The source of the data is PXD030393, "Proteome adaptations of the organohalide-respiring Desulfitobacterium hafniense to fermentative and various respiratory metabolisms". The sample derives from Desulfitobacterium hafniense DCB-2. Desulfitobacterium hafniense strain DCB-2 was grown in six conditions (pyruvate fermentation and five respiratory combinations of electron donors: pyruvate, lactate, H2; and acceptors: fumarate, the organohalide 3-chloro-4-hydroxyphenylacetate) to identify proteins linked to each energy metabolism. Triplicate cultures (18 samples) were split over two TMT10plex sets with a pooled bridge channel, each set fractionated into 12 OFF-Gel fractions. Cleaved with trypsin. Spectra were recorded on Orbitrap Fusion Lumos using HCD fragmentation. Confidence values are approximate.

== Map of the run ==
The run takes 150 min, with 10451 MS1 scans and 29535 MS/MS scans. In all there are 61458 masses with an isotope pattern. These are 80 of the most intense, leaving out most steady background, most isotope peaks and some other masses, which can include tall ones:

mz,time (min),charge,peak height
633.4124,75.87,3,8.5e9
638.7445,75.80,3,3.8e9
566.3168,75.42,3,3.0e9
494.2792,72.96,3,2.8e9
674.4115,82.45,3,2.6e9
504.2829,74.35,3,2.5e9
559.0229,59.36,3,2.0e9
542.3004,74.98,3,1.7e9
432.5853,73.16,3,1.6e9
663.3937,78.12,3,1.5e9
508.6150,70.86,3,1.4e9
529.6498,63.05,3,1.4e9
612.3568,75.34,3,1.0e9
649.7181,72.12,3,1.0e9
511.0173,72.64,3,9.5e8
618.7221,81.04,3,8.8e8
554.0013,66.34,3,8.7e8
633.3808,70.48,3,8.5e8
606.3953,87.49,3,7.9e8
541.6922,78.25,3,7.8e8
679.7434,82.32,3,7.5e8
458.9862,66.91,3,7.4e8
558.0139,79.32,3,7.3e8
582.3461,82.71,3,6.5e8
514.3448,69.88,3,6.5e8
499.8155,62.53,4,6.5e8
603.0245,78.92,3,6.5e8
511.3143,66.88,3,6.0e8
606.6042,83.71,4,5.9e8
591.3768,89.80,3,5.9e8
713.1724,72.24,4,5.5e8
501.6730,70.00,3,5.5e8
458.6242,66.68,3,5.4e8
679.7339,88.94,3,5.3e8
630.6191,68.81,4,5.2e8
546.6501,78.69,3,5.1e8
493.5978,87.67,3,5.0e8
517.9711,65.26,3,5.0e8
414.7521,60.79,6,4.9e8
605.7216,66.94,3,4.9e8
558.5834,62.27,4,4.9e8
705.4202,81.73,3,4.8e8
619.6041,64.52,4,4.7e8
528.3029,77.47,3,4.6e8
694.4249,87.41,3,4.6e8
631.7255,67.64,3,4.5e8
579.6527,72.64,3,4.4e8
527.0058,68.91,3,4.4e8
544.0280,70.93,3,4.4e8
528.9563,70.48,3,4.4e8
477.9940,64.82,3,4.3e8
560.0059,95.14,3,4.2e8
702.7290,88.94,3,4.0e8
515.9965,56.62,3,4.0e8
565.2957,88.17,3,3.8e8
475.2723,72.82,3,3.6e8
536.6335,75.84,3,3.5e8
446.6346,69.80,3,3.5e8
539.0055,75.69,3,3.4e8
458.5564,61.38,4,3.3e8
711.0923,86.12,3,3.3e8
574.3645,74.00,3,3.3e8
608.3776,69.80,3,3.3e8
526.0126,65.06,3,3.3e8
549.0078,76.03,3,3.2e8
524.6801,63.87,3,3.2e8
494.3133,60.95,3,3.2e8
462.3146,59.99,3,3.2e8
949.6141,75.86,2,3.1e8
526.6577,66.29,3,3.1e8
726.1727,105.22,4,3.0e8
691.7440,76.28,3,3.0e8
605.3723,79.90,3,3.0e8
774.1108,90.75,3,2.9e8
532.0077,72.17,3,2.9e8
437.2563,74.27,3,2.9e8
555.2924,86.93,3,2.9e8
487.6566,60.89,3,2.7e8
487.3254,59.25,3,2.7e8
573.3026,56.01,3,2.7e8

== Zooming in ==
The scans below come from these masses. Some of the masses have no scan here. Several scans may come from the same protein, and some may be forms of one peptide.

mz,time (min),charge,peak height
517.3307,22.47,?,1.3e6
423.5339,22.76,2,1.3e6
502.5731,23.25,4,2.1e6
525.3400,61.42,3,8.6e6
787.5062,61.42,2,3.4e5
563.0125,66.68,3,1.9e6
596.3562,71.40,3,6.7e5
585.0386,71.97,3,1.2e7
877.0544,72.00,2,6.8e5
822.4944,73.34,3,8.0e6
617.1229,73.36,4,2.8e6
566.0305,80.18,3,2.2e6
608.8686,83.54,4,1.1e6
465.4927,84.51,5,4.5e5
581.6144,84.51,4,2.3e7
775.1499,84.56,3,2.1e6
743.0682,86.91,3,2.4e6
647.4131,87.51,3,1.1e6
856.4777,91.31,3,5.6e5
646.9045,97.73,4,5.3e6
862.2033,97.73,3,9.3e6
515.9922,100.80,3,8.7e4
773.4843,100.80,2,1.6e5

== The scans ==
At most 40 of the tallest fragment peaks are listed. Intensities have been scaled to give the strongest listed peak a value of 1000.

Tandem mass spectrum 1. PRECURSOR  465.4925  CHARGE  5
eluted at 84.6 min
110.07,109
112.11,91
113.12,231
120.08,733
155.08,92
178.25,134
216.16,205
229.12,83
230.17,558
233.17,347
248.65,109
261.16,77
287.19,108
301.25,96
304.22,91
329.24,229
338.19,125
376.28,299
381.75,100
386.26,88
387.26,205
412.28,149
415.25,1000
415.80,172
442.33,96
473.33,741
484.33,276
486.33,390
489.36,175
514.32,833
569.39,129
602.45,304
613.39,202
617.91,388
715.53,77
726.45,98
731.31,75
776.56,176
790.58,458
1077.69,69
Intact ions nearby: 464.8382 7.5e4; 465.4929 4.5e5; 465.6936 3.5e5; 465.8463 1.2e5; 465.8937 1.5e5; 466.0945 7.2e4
Identified fragments: 110.07 (immonium H) | 120.08 (immonium F) | 155.08 (internal-PG) | 229.12 (internal-LD) | 230.17 (tag ion) | 233.17 (internal-FL-CO) | 261.16 (internal-FL) | 287.19 (b1) | 376.28 (y1) | 387.26 (a2) | 412.28 (y7+++) | 415.25 (b2) | 415.80 (y3++) | 473.33 (y2) | 484.33 (y4++) | 486.33 (a3) | 514.32 (b3) | 569.39 (y6++) | 613.39 (b4) | 617.91 (y7++)
Leading candidate: [TMT6plex]-GQVVFLDTPGIHK[TMT6plex]PK[TMT6plex]
Confidence: 0.99
Not ruled out: none found
Source protein: GTPase Era (era, B8FUL0)

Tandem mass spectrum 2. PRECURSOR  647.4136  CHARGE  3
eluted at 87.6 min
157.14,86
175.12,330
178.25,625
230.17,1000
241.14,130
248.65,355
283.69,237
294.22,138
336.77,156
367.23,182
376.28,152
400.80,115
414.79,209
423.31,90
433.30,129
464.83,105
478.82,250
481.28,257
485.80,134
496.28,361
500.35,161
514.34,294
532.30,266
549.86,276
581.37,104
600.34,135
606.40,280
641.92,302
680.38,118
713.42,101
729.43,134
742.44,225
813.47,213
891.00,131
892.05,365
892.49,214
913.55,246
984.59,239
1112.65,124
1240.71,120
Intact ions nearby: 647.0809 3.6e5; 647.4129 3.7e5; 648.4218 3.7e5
Identified fragments: 175.12 (y1) | 230.17 (tag ion) | 294.22 (b1++) | 414.79 (b3++) | 478.82 (b4++) | 514.34 (b5++) | 549.86 (b6++) | 606.40 (b7++) | 641.92 (b8++) | 729.43 (y6) | 913.55 (y8) | 984.59 (y9) | 1112.65 (y10) | 1240.71 (y11)
Leading candidate: [TMT6plex]-K[TMT6plex]LQQAALAIQLER
Confidence: 0.99
Not ruled out: none found
Source protein: Penicillin-binding protein 1A (Dhaf_0235, B8G0N4)

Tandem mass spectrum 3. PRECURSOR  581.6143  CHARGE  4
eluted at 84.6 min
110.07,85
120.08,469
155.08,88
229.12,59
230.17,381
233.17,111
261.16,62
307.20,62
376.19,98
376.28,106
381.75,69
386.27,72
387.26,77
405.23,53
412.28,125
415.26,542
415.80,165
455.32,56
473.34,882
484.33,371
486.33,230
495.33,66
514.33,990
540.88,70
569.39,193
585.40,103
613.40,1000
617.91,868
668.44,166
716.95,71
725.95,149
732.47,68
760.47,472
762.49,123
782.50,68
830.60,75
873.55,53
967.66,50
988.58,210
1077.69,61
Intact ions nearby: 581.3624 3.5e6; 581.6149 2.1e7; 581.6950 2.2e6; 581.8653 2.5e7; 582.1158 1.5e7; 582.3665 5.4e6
The same neutral mass as scan 1, in a different charge state and at about the same time. The peaks in common include that scan's b4, y1, y2, y3++, y4++, y6++, y7++ and y7+++.
Identified fragments: 110.07 (immonium H) | 120.08 (immonium F) | 155.08 (internal-PG) | 229.12 (internal-LD) | 230.17 (tag ion) | 233.17 (internal-FL-CO) | 261.16 (internal-FL) | 376.19 (internal-FLD) | 376.28 (y1) | 387.26 (a2) | 405.23 (internal-PGIH) | 412.28 (y7+++) | 415.26 (b2) | 415.80 (y3++) | 455.32 (y2-H2O) | 473.34 (y2) | 484.33 (y4++) | 486.33 (a3) | 495.33 (internal-HK[TMT6plex]) | 514.33 (b3) | 540.88 (y5++) | 569.39 (y6++) | 585.40 (a4) | 613.40 (b4) | 617.91 (y7++) | 668.44 (y8++) | 716.95 (y9-H2O++) | 725.95 (y9++) | 732.47 (a5) | 760.47 (b5) | 762.49 (internal-PGIHK[TMT6plex]) | 782.50 (y10++) | 830.60 (y3) | 873.55 (b6) | 967.66 (y4) | 988.58 (b7)
Leading candidate: [TMT6plex]-GQVVFLDTPGIHK[TMT6plex]PK[TMT6plex]
Confidence: 0.99
Not ruled out: none found
Source protein: GTPase Era (era, B8FUL0)

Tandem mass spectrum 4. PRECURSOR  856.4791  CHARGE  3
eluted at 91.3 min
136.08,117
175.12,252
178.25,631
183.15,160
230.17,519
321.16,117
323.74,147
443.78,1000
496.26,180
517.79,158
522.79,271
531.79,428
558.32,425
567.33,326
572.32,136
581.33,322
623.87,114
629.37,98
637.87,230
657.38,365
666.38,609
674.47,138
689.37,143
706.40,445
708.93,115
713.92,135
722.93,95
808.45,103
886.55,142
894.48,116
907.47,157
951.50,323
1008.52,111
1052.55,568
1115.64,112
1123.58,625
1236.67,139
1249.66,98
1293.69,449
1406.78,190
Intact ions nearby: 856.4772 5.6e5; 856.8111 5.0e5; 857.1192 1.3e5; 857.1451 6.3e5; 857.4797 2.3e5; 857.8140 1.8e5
Identified fragments: 136.08 (immonium Y) | 175.12 (y1) | 230.17 (tag ion) | 321.16 (y2-NH3) | 496.26 (y4) | 522.79 (b5-H2O++) | 531.79 (b5++) | 572.32 (b6-H2O++) | 581.33 (b6++) | 637.87 (b7++) | 657.38 (b8-H2O++) | 666.38 (b8++) | 674.47 (b2) | 689.37 (y6-NH3) | 706.40 (y6) | 713.92 (b9-H2O++) | 722.93 (b9++) | 894.48 (y8) | 951.50 (y9) | 1052.55 (y10) | 1123.58 (y11) | 1236.67 (y12) | 1293.69 (y13) | 1406.78 (y14)
Leading candidate: [TMT6plex]-SK[TMT6plex]P[Oxidation]DC[Carbamidomethyl]VLGLATGSTPIGTYR
Confidence: 0.50
Not ruled out: none found
Source protein: Glucosamine-6-phosphate deaminase (Dhaf_1549, B8FP74), if the peptide is right

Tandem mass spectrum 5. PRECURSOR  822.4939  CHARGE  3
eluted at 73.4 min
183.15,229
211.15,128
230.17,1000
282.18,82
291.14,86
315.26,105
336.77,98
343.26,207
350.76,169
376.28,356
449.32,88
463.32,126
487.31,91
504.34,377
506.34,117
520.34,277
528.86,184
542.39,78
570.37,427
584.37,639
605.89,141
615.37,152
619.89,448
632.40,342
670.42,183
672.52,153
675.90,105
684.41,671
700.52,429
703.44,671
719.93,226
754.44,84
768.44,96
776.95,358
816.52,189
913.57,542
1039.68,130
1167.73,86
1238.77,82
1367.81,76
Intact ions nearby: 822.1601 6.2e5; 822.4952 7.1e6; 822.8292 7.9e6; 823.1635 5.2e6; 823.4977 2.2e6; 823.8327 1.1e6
Identified fragments: 183.15 (internal-PL-CO) | 211.15 (internal-PL) | 230.17 (tag ion) | 282.18 (internal-PLA) | 315.26 (a1) | 343.26 (b1) | 350.76 (b2++) | 376.28 (y1) | 463.32 (b4++) | 487.31 (y2-NH3) | 504.34 (y2) | 520.34 (b5++) | 584.37 (b6++) | 615.37 (y3-NH3) | 619.89 (b7++) | 632.40 (y3) | 672.52 (a2) | 675.90 (b8-NH3++) | 684.41 (b8++) | 700.52 (b2) | 703.44 (y4) | 719.93 (b9++) | 768.44 (b10-NH3++) | 776.95 (b10++) | 816.52 (y5) | 913.57 (y6) | 1039.68 (b5) | 1167.73 (b6) | 1238.77 (b7) | 1367.81 (b8)
Leading candidate: [TMT6plex]-LK[TMT6plex]PQNQAEANPLAQQK[TMT6plex]
Confidence: 0.99
Not ruled out: none found
Source protein: Flagellar hook-length control protein (Dhaf_4126, B8FTP3)

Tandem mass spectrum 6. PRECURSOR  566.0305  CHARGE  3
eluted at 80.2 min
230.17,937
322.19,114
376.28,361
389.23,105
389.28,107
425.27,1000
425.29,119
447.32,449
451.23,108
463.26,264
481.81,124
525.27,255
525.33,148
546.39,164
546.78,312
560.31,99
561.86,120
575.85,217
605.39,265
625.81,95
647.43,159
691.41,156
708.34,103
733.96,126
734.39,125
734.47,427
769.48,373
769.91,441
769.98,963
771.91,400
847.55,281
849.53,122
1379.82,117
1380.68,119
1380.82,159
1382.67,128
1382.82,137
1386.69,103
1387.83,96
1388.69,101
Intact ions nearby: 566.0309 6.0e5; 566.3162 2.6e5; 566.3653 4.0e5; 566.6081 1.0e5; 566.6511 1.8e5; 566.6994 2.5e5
Identified fragments: 230.17 (tag ion) | 376.28 (y1) | 425.27 (b3++) | 447.32 (y2) | 481.81 (b4++) | 525.33 (b5++) | 546.39 (y3) | 575.85 (b6++) | 647.43 (y4) | 734.47 (y5) | 847.55 (y6) | 849.53 (b3)
Leading candidate: [TMT6plex]-FK[TMT6plex]DISTVAK[TMT6plex]
Confidence: 0.99
Not ruled out: none found
Source protein: YbaK/prolyl-tRNA synthetase associated region (Dhaf_4290, B8FUM5)

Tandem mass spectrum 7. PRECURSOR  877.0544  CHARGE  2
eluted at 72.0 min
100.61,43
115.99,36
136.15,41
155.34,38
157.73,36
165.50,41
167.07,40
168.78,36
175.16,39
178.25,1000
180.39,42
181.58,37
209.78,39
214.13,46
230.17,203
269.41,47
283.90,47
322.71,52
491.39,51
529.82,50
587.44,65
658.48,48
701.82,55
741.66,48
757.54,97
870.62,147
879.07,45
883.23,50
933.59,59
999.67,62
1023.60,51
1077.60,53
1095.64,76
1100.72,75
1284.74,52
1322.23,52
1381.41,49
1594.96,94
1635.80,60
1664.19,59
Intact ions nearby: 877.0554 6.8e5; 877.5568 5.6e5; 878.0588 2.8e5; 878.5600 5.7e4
Identified fragments: 230.17 (tag ion) | 587.44 (b1) | 658.48 (b2) | 757.54 (b3) | 870.62 (b4) | 999.67 (b5) | 1095.64 (y8) | 1100.72 (b6)
Leading candidate: [TMT6plex]-K[TMT6plex]AVIETYGGK[TMT6plex]
Confidence: 0.98
Not ruled out: none found
Source protein: tryptophan synthase (Dhaf_0861, B8FX38)

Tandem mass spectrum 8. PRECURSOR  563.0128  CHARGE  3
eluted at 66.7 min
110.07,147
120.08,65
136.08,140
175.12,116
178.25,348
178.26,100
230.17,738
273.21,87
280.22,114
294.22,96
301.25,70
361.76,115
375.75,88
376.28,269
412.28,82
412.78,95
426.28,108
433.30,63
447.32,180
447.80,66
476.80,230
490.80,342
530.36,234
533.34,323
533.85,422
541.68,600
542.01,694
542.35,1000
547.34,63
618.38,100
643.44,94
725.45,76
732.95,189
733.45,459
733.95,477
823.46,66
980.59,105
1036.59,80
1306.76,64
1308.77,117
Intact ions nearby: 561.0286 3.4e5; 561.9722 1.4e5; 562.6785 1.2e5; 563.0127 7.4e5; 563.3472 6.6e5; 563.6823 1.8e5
Identified fragments: 136.08 (immonium Y) | 230.17 (tag ion) | 294.22 (b1++) | 375.75 (b2++) | 376.28 (y1) | 426.28 (b3++) | 447.32 (y2) | 490.80 (b4++) | 530.36 (y3-CH4SO) | 541.68 (p-CH4SO+++) | 542.01 (p-CH4SO+++ isotope) | 542.35 (p-CH4SO+++ 2nd isotope) | 547.34 (b5++) | 643.44 (y4-CH4SO) | 980.59 (b4) | 1036.59 (y7-CH4SO)
Leading candidate: [TMT6plex]-K[TMT6plex]YTEIM[Oxidation]AK[TMT6plex]
Confidence: 0.95
Not ruled out: none found
Source protein: Sigma54 specific transcriptional regulator, Fis family (Dhaf_2964, B8FYR4)

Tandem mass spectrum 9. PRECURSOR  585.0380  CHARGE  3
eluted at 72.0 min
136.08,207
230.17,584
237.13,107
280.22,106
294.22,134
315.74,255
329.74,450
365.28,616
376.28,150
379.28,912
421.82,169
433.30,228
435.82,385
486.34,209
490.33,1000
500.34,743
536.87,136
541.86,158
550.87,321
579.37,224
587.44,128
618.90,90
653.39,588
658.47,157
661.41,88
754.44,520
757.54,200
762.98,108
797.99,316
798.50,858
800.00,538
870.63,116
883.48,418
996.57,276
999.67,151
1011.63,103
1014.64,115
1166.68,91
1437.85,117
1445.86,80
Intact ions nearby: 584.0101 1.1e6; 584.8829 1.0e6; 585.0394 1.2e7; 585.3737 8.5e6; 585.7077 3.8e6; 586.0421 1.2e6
The same neutral mass as scan 7, at another charge and at about the same time. Recurring here: scan 7's b1, b2, b3, b4 and b5.
Identified fragments: 136.08 (immonium Y) | 230.17 (tag ion) | 294.22 (b1++) | 329.74 (b2++) | 376.28 (y1) | 379.28 (b3++) | 433.30 (y2) | 435.82 (b4++) | 490.33 (y3) | 500.34 (b5++) | 541.86 (b6-H2O++) | 550.87 (b6++) | 587.44 (b1) | 653.39 (y4) | 658.47 (b2) | 754.44 (y5) | 757.54 (b3) | 870.63 (b4) | 883.48 (y6) | 996.57 (y7) | 999.67 (b5) | 1166.68 (y9)
Leading candidate: [TMT6plex]-K[TMT6plex]AVIETYGGK[TMT6plex]
Confidence: 0.99
Not ruled out: none found
Source protein: tryptophan synthase (Dhaf_0861, B8FX38)

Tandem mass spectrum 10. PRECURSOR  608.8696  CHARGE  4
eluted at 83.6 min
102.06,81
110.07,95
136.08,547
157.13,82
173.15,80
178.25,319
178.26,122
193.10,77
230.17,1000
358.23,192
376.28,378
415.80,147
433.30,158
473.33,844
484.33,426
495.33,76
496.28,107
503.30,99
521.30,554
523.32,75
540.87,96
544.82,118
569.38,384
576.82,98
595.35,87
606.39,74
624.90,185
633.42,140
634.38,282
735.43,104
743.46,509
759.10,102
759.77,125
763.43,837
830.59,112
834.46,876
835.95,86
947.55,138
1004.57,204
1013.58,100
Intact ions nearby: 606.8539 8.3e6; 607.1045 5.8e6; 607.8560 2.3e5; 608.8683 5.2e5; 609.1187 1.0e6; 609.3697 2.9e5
Identified fragments: 102.06 (immonium E) | 110.07 (immonium H) | 136.08 (immonium Y) | 230.17 (tag ion) | 358.23 (b1) | 376.28 (y1) | 415.80 (y3++) | 473.33 (y2) | 484.33 (y4++) | 495.33 (internal-HK[TMT6plex]) | 521.30 (b2) | 540.87 (y5++) | 569.38 (y6++) | 606.39 (a3) | 624.90 (y7-NH3++) | 633.42 (y7++) | 634.38 (b3) | 735.43 (a4) | 743.46 (y9++) | 763.43 (b4) | 830.59 (y3) | 834.46 (b5) | 947.55 (b6) | 1004.57 (b7)
Leading candidate: [TMT6plex]-QYLEAIGYQGIHK[TMT6plex]PK[TMT6plex]
Confidence: 0.99
Not ruled out: none found
Source protein: UvrABC system protein A (Dhaf_2265, B8FST5)

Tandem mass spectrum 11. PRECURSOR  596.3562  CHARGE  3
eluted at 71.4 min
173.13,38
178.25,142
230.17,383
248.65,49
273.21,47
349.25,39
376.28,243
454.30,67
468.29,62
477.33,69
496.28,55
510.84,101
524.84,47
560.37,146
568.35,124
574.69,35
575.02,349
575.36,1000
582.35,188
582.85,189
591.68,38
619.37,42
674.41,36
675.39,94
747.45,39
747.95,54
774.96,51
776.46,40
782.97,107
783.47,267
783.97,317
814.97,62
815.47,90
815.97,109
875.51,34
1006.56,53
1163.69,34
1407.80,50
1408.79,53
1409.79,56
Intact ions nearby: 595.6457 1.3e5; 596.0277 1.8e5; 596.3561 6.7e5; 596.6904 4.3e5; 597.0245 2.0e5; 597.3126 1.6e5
Identified fragments: 230.17 (tag ion) | 349.25 (a1) | 376.28 (y1) | 468.29 (b4++) | 477.33 (y2) | 524.84 (b5++) | 560.37 (y3-CH4SO) | 575.02 (p-CH4SO+++) | 582.35 (b6++) | 582.85 (b6++ isotope) | 675.39 (y4-CH4SO) | 875.51 (y6-CH4SO) | 1163.69 (b6)
Leading candidate: [TMT6plex]-FK[TMT6plex]NSLDM[Oxidation]TK[TMT6plex]
Confidence: 0.85
Not ruled out: none found
Source protein: Alanine--glyoxylate transaminase (Dhaf_4850, B8G0A9)

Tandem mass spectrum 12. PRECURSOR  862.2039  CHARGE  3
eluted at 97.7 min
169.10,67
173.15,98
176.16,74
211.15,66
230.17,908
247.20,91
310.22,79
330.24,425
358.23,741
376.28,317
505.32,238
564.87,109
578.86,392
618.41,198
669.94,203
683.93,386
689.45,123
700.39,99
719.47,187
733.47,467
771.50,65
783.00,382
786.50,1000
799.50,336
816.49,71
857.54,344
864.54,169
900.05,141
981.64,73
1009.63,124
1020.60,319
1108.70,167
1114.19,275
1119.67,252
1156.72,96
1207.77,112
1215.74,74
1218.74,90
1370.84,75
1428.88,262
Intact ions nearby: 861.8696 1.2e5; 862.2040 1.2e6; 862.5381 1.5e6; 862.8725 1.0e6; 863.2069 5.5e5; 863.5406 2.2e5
Identified fragments: 169.10 (internal-AP) | 211.15 (internal-PL) | 230.17 (tag ion) | 310.22 (internal-PLV) | 330.24 (a1) | 358.23 (b1) | 376.28 (y1) | 505.32 (y2) | 578.86 (b7++) | 618.41 (y3) | 683.93 (b9++) | 689.45 (y4) | 700.39 (b5) | 733.47 (b10++) | 783.00 (b11++) | 786.50 (y5) | 799.50 (internal-PGSTVK[TMT6plex]) | 857.54 (y6) | 864.54 (b12++) | 900.05 (b13++) | 1020.60 (y7) | 1114.19 (y17++) | 1119.67 (y8) | 1156.72 (b7) | 1218.74 (y9) | 1428.88 (y11)
Leading candidate: [TMT6plex]-QPGSTVK[TMT6plex]PLVVYAPALEK[TMT6plex]
Confidence: 0.99
Not ruled out: none found
Source protein: Penicillin-binding protein 1A (Dhaf_0235, B8G0N4)

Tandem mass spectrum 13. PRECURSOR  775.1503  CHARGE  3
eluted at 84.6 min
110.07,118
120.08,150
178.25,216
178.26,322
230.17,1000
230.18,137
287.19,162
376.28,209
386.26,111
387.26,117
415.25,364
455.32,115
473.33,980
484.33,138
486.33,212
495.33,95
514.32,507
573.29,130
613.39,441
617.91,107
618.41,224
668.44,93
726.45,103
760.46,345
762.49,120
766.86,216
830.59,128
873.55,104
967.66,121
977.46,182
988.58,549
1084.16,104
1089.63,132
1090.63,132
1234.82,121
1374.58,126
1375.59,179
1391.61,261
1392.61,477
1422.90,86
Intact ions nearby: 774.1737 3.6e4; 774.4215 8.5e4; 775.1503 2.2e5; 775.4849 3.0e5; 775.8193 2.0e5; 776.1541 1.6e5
The same neutral mass as scan 3, in a different charge state and at about the same time. The peaks in common include scan 3's b7, y1, y2, y3, y4, y4++, y7++ and y8++.
Identified fragments: 110.07 (immonium H) | 120.08 (immonium F) | 230.17 (tag ion) | 287.19 (b1) | 376.28 (y1) | 387.26 (a2) | 415.25 (b2) | 455.32 (y2-H2O) | 473.33 (y2) | 484.33 (y4++) | 486.33 (a3) | 495.33 (internal-HK[TMT6plex]) | 514.32 (b3) | 613.39 (b4) | 617.91 (y7++) | 668.44 (y8++) | 760.46 (b5) | 762.49 (internal-PGIHK[TMT6plex]) | 830.59 (y3) | 873.55 (b6) | 967.66 (y4) | 988.58 (b7) | 1089.63 (b8) | 1090.63 (b8 isotope) | 1234.82 (y7)
Leading candidate: [TMT6plex]-GQVVFLDTPGIHK[TMT6plex]PK[TMT6plex]
Confidence: 0.99
Not ruled out: none found
Source protein: GTPase Era (era, B8FUL0)

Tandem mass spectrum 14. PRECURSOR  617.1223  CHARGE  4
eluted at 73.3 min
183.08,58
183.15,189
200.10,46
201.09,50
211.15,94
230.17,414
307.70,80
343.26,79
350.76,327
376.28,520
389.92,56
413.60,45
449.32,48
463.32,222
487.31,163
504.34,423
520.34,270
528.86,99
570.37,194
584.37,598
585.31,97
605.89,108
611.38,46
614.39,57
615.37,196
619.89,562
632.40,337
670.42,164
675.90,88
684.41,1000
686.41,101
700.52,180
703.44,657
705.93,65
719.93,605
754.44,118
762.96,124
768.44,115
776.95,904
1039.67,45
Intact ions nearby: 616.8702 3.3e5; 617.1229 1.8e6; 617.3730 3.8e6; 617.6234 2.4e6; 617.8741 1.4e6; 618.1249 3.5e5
Same neutral mass as scan 5, in a different charge state and at about the same time. Recurring here: that scan's b7++, b8++, b9++, b10++, y1, y2, y3 and y4.
Identified fragments: 183.08 (internal-AE-H2O) | 183.15 (internal-PL-CO) | 200.10 (internal-QA) | 201.09 (internal-AE) | 211.15 (internal-PL) | 230.17 (tag ion) | 343.26 (b1) | 350.76 (b2++) | 376.28 (y1) | 463.32 (b4++) | 487.31 (y2-NH3) | 504.34 (y2) | 520.34 (b5++) | 584.37 (b6++) | 611.38 (b7-NH3++) | 614.39 (y3-H2O) | 615.37 (y3-NH3) | 619.89 (b7++) | 632.40 (y3) | 675.90 (b8-NH3++) | 684.41 (b8++) | 686.41 (y4-NH3) | 700.52 (b2) | 703.44 (y4) | 719.93 (b9++) | 768.44 (b10-NH3++) | 776.95 (b10++) | 1039.67 (b5)
Leading candidate: [TMT6plex]-LK[TMT6plex]PQNQAEANPLAQQK[TMT6plex]
Confidence: 0.99
Not ruled out: none found
Source protein: Flagellar hook-length control protein (Dhaf_4126, B8FTP3)

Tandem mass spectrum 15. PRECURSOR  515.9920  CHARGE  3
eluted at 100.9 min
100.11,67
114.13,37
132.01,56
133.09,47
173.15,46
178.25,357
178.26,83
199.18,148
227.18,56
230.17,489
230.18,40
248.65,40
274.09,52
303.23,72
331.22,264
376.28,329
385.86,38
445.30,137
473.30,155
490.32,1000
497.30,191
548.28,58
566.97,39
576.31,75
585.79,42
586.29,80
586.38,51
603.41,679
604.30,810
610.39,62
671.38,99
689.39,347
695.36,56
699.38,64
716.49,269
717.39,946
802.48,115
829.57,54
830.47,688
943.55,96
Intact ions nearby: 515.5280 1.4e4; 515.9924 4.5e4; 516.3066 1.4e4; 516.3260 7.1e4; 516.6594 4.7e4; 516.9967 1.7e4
Identified fragments: 199.18 (internal-IL-CO) | 227.18 (internal-IL) | 230.17 (tag ion) | 274.09 (internal-P[Oxidation]C[Carbamidomethyl]) | 303.23 (a1) | 331.22 (b1) | 376.28 (y1) | 473.30 (y2-NH3) | 490.32 (y2) | 576.31 (a3) | 586.29 (b3-H2O) | 586.38 (y3-NH3) | 603.41 (y3) | 604.30 (b3) | 689.39 (a4) | 699.38 (b4-H2O) | 716.49 (y4) | 717.39 (b4) | 802.48 (a5) | 829.57 (y5) | 830.47 (b5) | 943.55 (b6)
Leading candidate: [TMT6plex]-TP[Oxidation]C[Carbamidomethyl]ILLLNK[TMT6plex]
Confidence: 0.90
Not ruled out: none found
Source protein: GTPase Era (era, B8FUL0)

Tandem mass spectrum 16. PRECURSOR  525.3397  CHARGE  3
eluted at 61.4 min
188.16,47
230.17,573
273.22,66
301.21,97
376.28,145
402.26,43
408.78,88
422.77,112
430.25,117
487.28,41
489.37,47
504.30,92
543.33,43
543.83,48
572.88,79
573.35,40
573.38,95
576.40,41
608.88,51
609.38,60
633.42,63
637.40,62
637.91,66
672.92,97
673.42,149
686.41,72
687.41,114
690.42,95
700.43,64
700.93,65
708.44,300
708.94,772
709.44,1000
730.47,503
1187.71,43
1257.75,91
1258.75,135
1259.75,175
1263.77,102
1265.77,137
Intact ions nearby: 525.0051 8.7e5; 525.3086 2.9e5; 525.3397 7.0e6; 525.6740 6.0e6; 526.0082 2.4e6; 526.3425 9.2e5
Identified fragments: 230.17 (tag ion) | 273.22 (a1) | 301.21 (b1) | 376.28 (y1) | 402.26 (a2) | 422.77 (b4++) | 430.25 (b2) | 487.28 (b3) | 489.37 (y2) | 543.33 (b7++) | 543.83 (b7++ isotope) | 572.88 (y7++) | 573.38 (y7++ isotope) | 576.40 (y3) | 633.42 (y4) | 637.40 (y8++) | 637.91 (y8++ isotope) | 730.47 (y5)
Leading candidate: [TMT6plex]-AEGK[TMT6plex]PGSLK[TMT6plex]
Confidence: 0.99
Not ruled out: none found
Source protein: GCN5-related N-acetyltransferase (Dhaf_0240, B8G0N9)

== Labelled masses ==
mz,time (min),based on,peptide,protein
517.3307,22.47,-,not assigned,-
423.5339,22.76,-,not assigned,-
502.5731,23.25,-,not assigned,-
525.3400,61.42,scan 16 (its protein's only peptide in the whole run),[TMT6plex]-AEGK[TMT6plex]PGSLK[TMT6plex],GCN5-related N-acetyltransferase (B8G0N9) (rests on one peptide)
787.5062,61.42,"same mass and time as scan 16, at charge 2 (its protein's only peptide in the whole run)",[TMT6plex]-AEGK[TMT6plex]PGSLK[TMT6plex],GCN5-related N-acetyltransferase (B8G0N9) (rests on one peptide)
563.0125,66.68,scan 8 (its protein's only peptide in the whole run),[TMT6plex]-K[TMT6plex]YTEIM[Oxidation]AK[TMT6plex],"Sigma54 specific transcriptional regulator, Fis family (B8FYR4) (rests on one peptide)"
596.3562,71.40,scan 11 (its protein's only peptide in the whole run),[TMT6plex]-FK[TMT6plex]NSLDM[Oxidation]TK[TMT6plex],Alanine--glyoxylate transaminase (B8G0A9) (rests on one peptide)
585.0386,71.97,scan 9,[TMT6plex]-K[TMT6plex]AVIETYGGK[TMT6plex],tryptophan synthase (B8FX38)
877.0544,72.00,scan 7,[TMT6plex]-K[TMT6plex]AVIETYGGK[TMT6plex],tryptophan synthase (B8FX38)
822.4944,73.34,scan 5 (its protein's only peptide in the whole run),[TMT6plex]-LK[TMT6plex]PQNQAEANPLAQQK[TMT6plex],Flagellar hook-length control protein (B8FTP3) (rests on one peptide)
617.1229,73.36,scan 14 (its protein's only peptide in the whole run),[TMT6plex]-LK[TMT6plex]PQNQAEANPLAQQK[TMT6plex],Flagellar hook-length control protein (B8FTP3) (rests on one peptide)
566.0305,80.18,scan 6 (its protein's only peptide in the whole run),[TMT6plex]-FK[TMT6plex]DISTVAK[TMT6plex],YbaK/prolyl-tRNA synthetase associated region (B8FUM5) (rests on one peptide)
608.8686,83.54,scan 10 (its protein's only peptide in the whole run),[TMT6plex]-QYLEAIGYQGIHK[TMT6plex]PK[TMT6plex],UvrABC system protein A (B8FST5) (rests on one peptide)
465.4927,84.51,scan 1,[TMT6plex]-GQVVFLDTPGIHK[TMT6plex]PK[TMT6plex],era
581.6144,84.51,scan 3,[TMT6plex]-GQVVFLDTPGIHK[TMT6plex]PK[TMT6plex],era
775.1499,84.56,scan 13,[TMT6plex]-GQVVFLDTPGIHK[TMT6plex]PK[TMT6plex],era
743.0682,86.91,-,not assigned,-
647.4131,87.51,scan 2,[TMT6plex]-K[TMT6plex]LQQAALAIQLER,Penicillin-binding protein 1A (B8G0N4)
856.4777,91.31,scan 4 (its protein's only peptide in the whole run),[TMT6plex]-SK[TMT6plex]P[Oxidation]DC[Carbamidomethyl]VLGLATGSTPIGTYR (only a guess),"Glucosamine-6-phosphate deaminase (B8FP74), if the peptide is right (rests on one peptide)"
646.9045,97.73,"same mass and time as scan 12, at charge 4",[TMT6plex]-QPGSTVK[TMT6plex]PLVVYAPALEK[TMT6plex],Penicillin-binding protein 1A (B8G0N4)
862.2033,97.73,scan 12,[TMT6plex]-QPGSTVK[TMT6plex]PLVVYAPALEK[TMT6plex],Penicillin-binding protein 1A (B8G0N4)
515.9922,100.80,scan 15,[TMT6plex]-TP[Oxidation]C[Carbamidomethyl]ILLLNK[TMT6plex],era
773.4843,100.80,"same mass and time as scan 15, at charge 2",[TMT6plex]-TP[Oxidation]C[Carbamidomethyl]ILLLNK[TMT6plex],era

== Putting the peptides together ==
- Scans 1, 3, 13 and 15: 2 peptides of GTPase Era (era, B8FUL0). These scans cover residues 60-74 and 121-129 of its 303 residues.
- Scans 2 and 12: 2 peptides of Penicillin-binding protein 1A (Dhaf_0235, B8G0N4). These scans cover residues 161-173 and 392-409 of its 880 residues.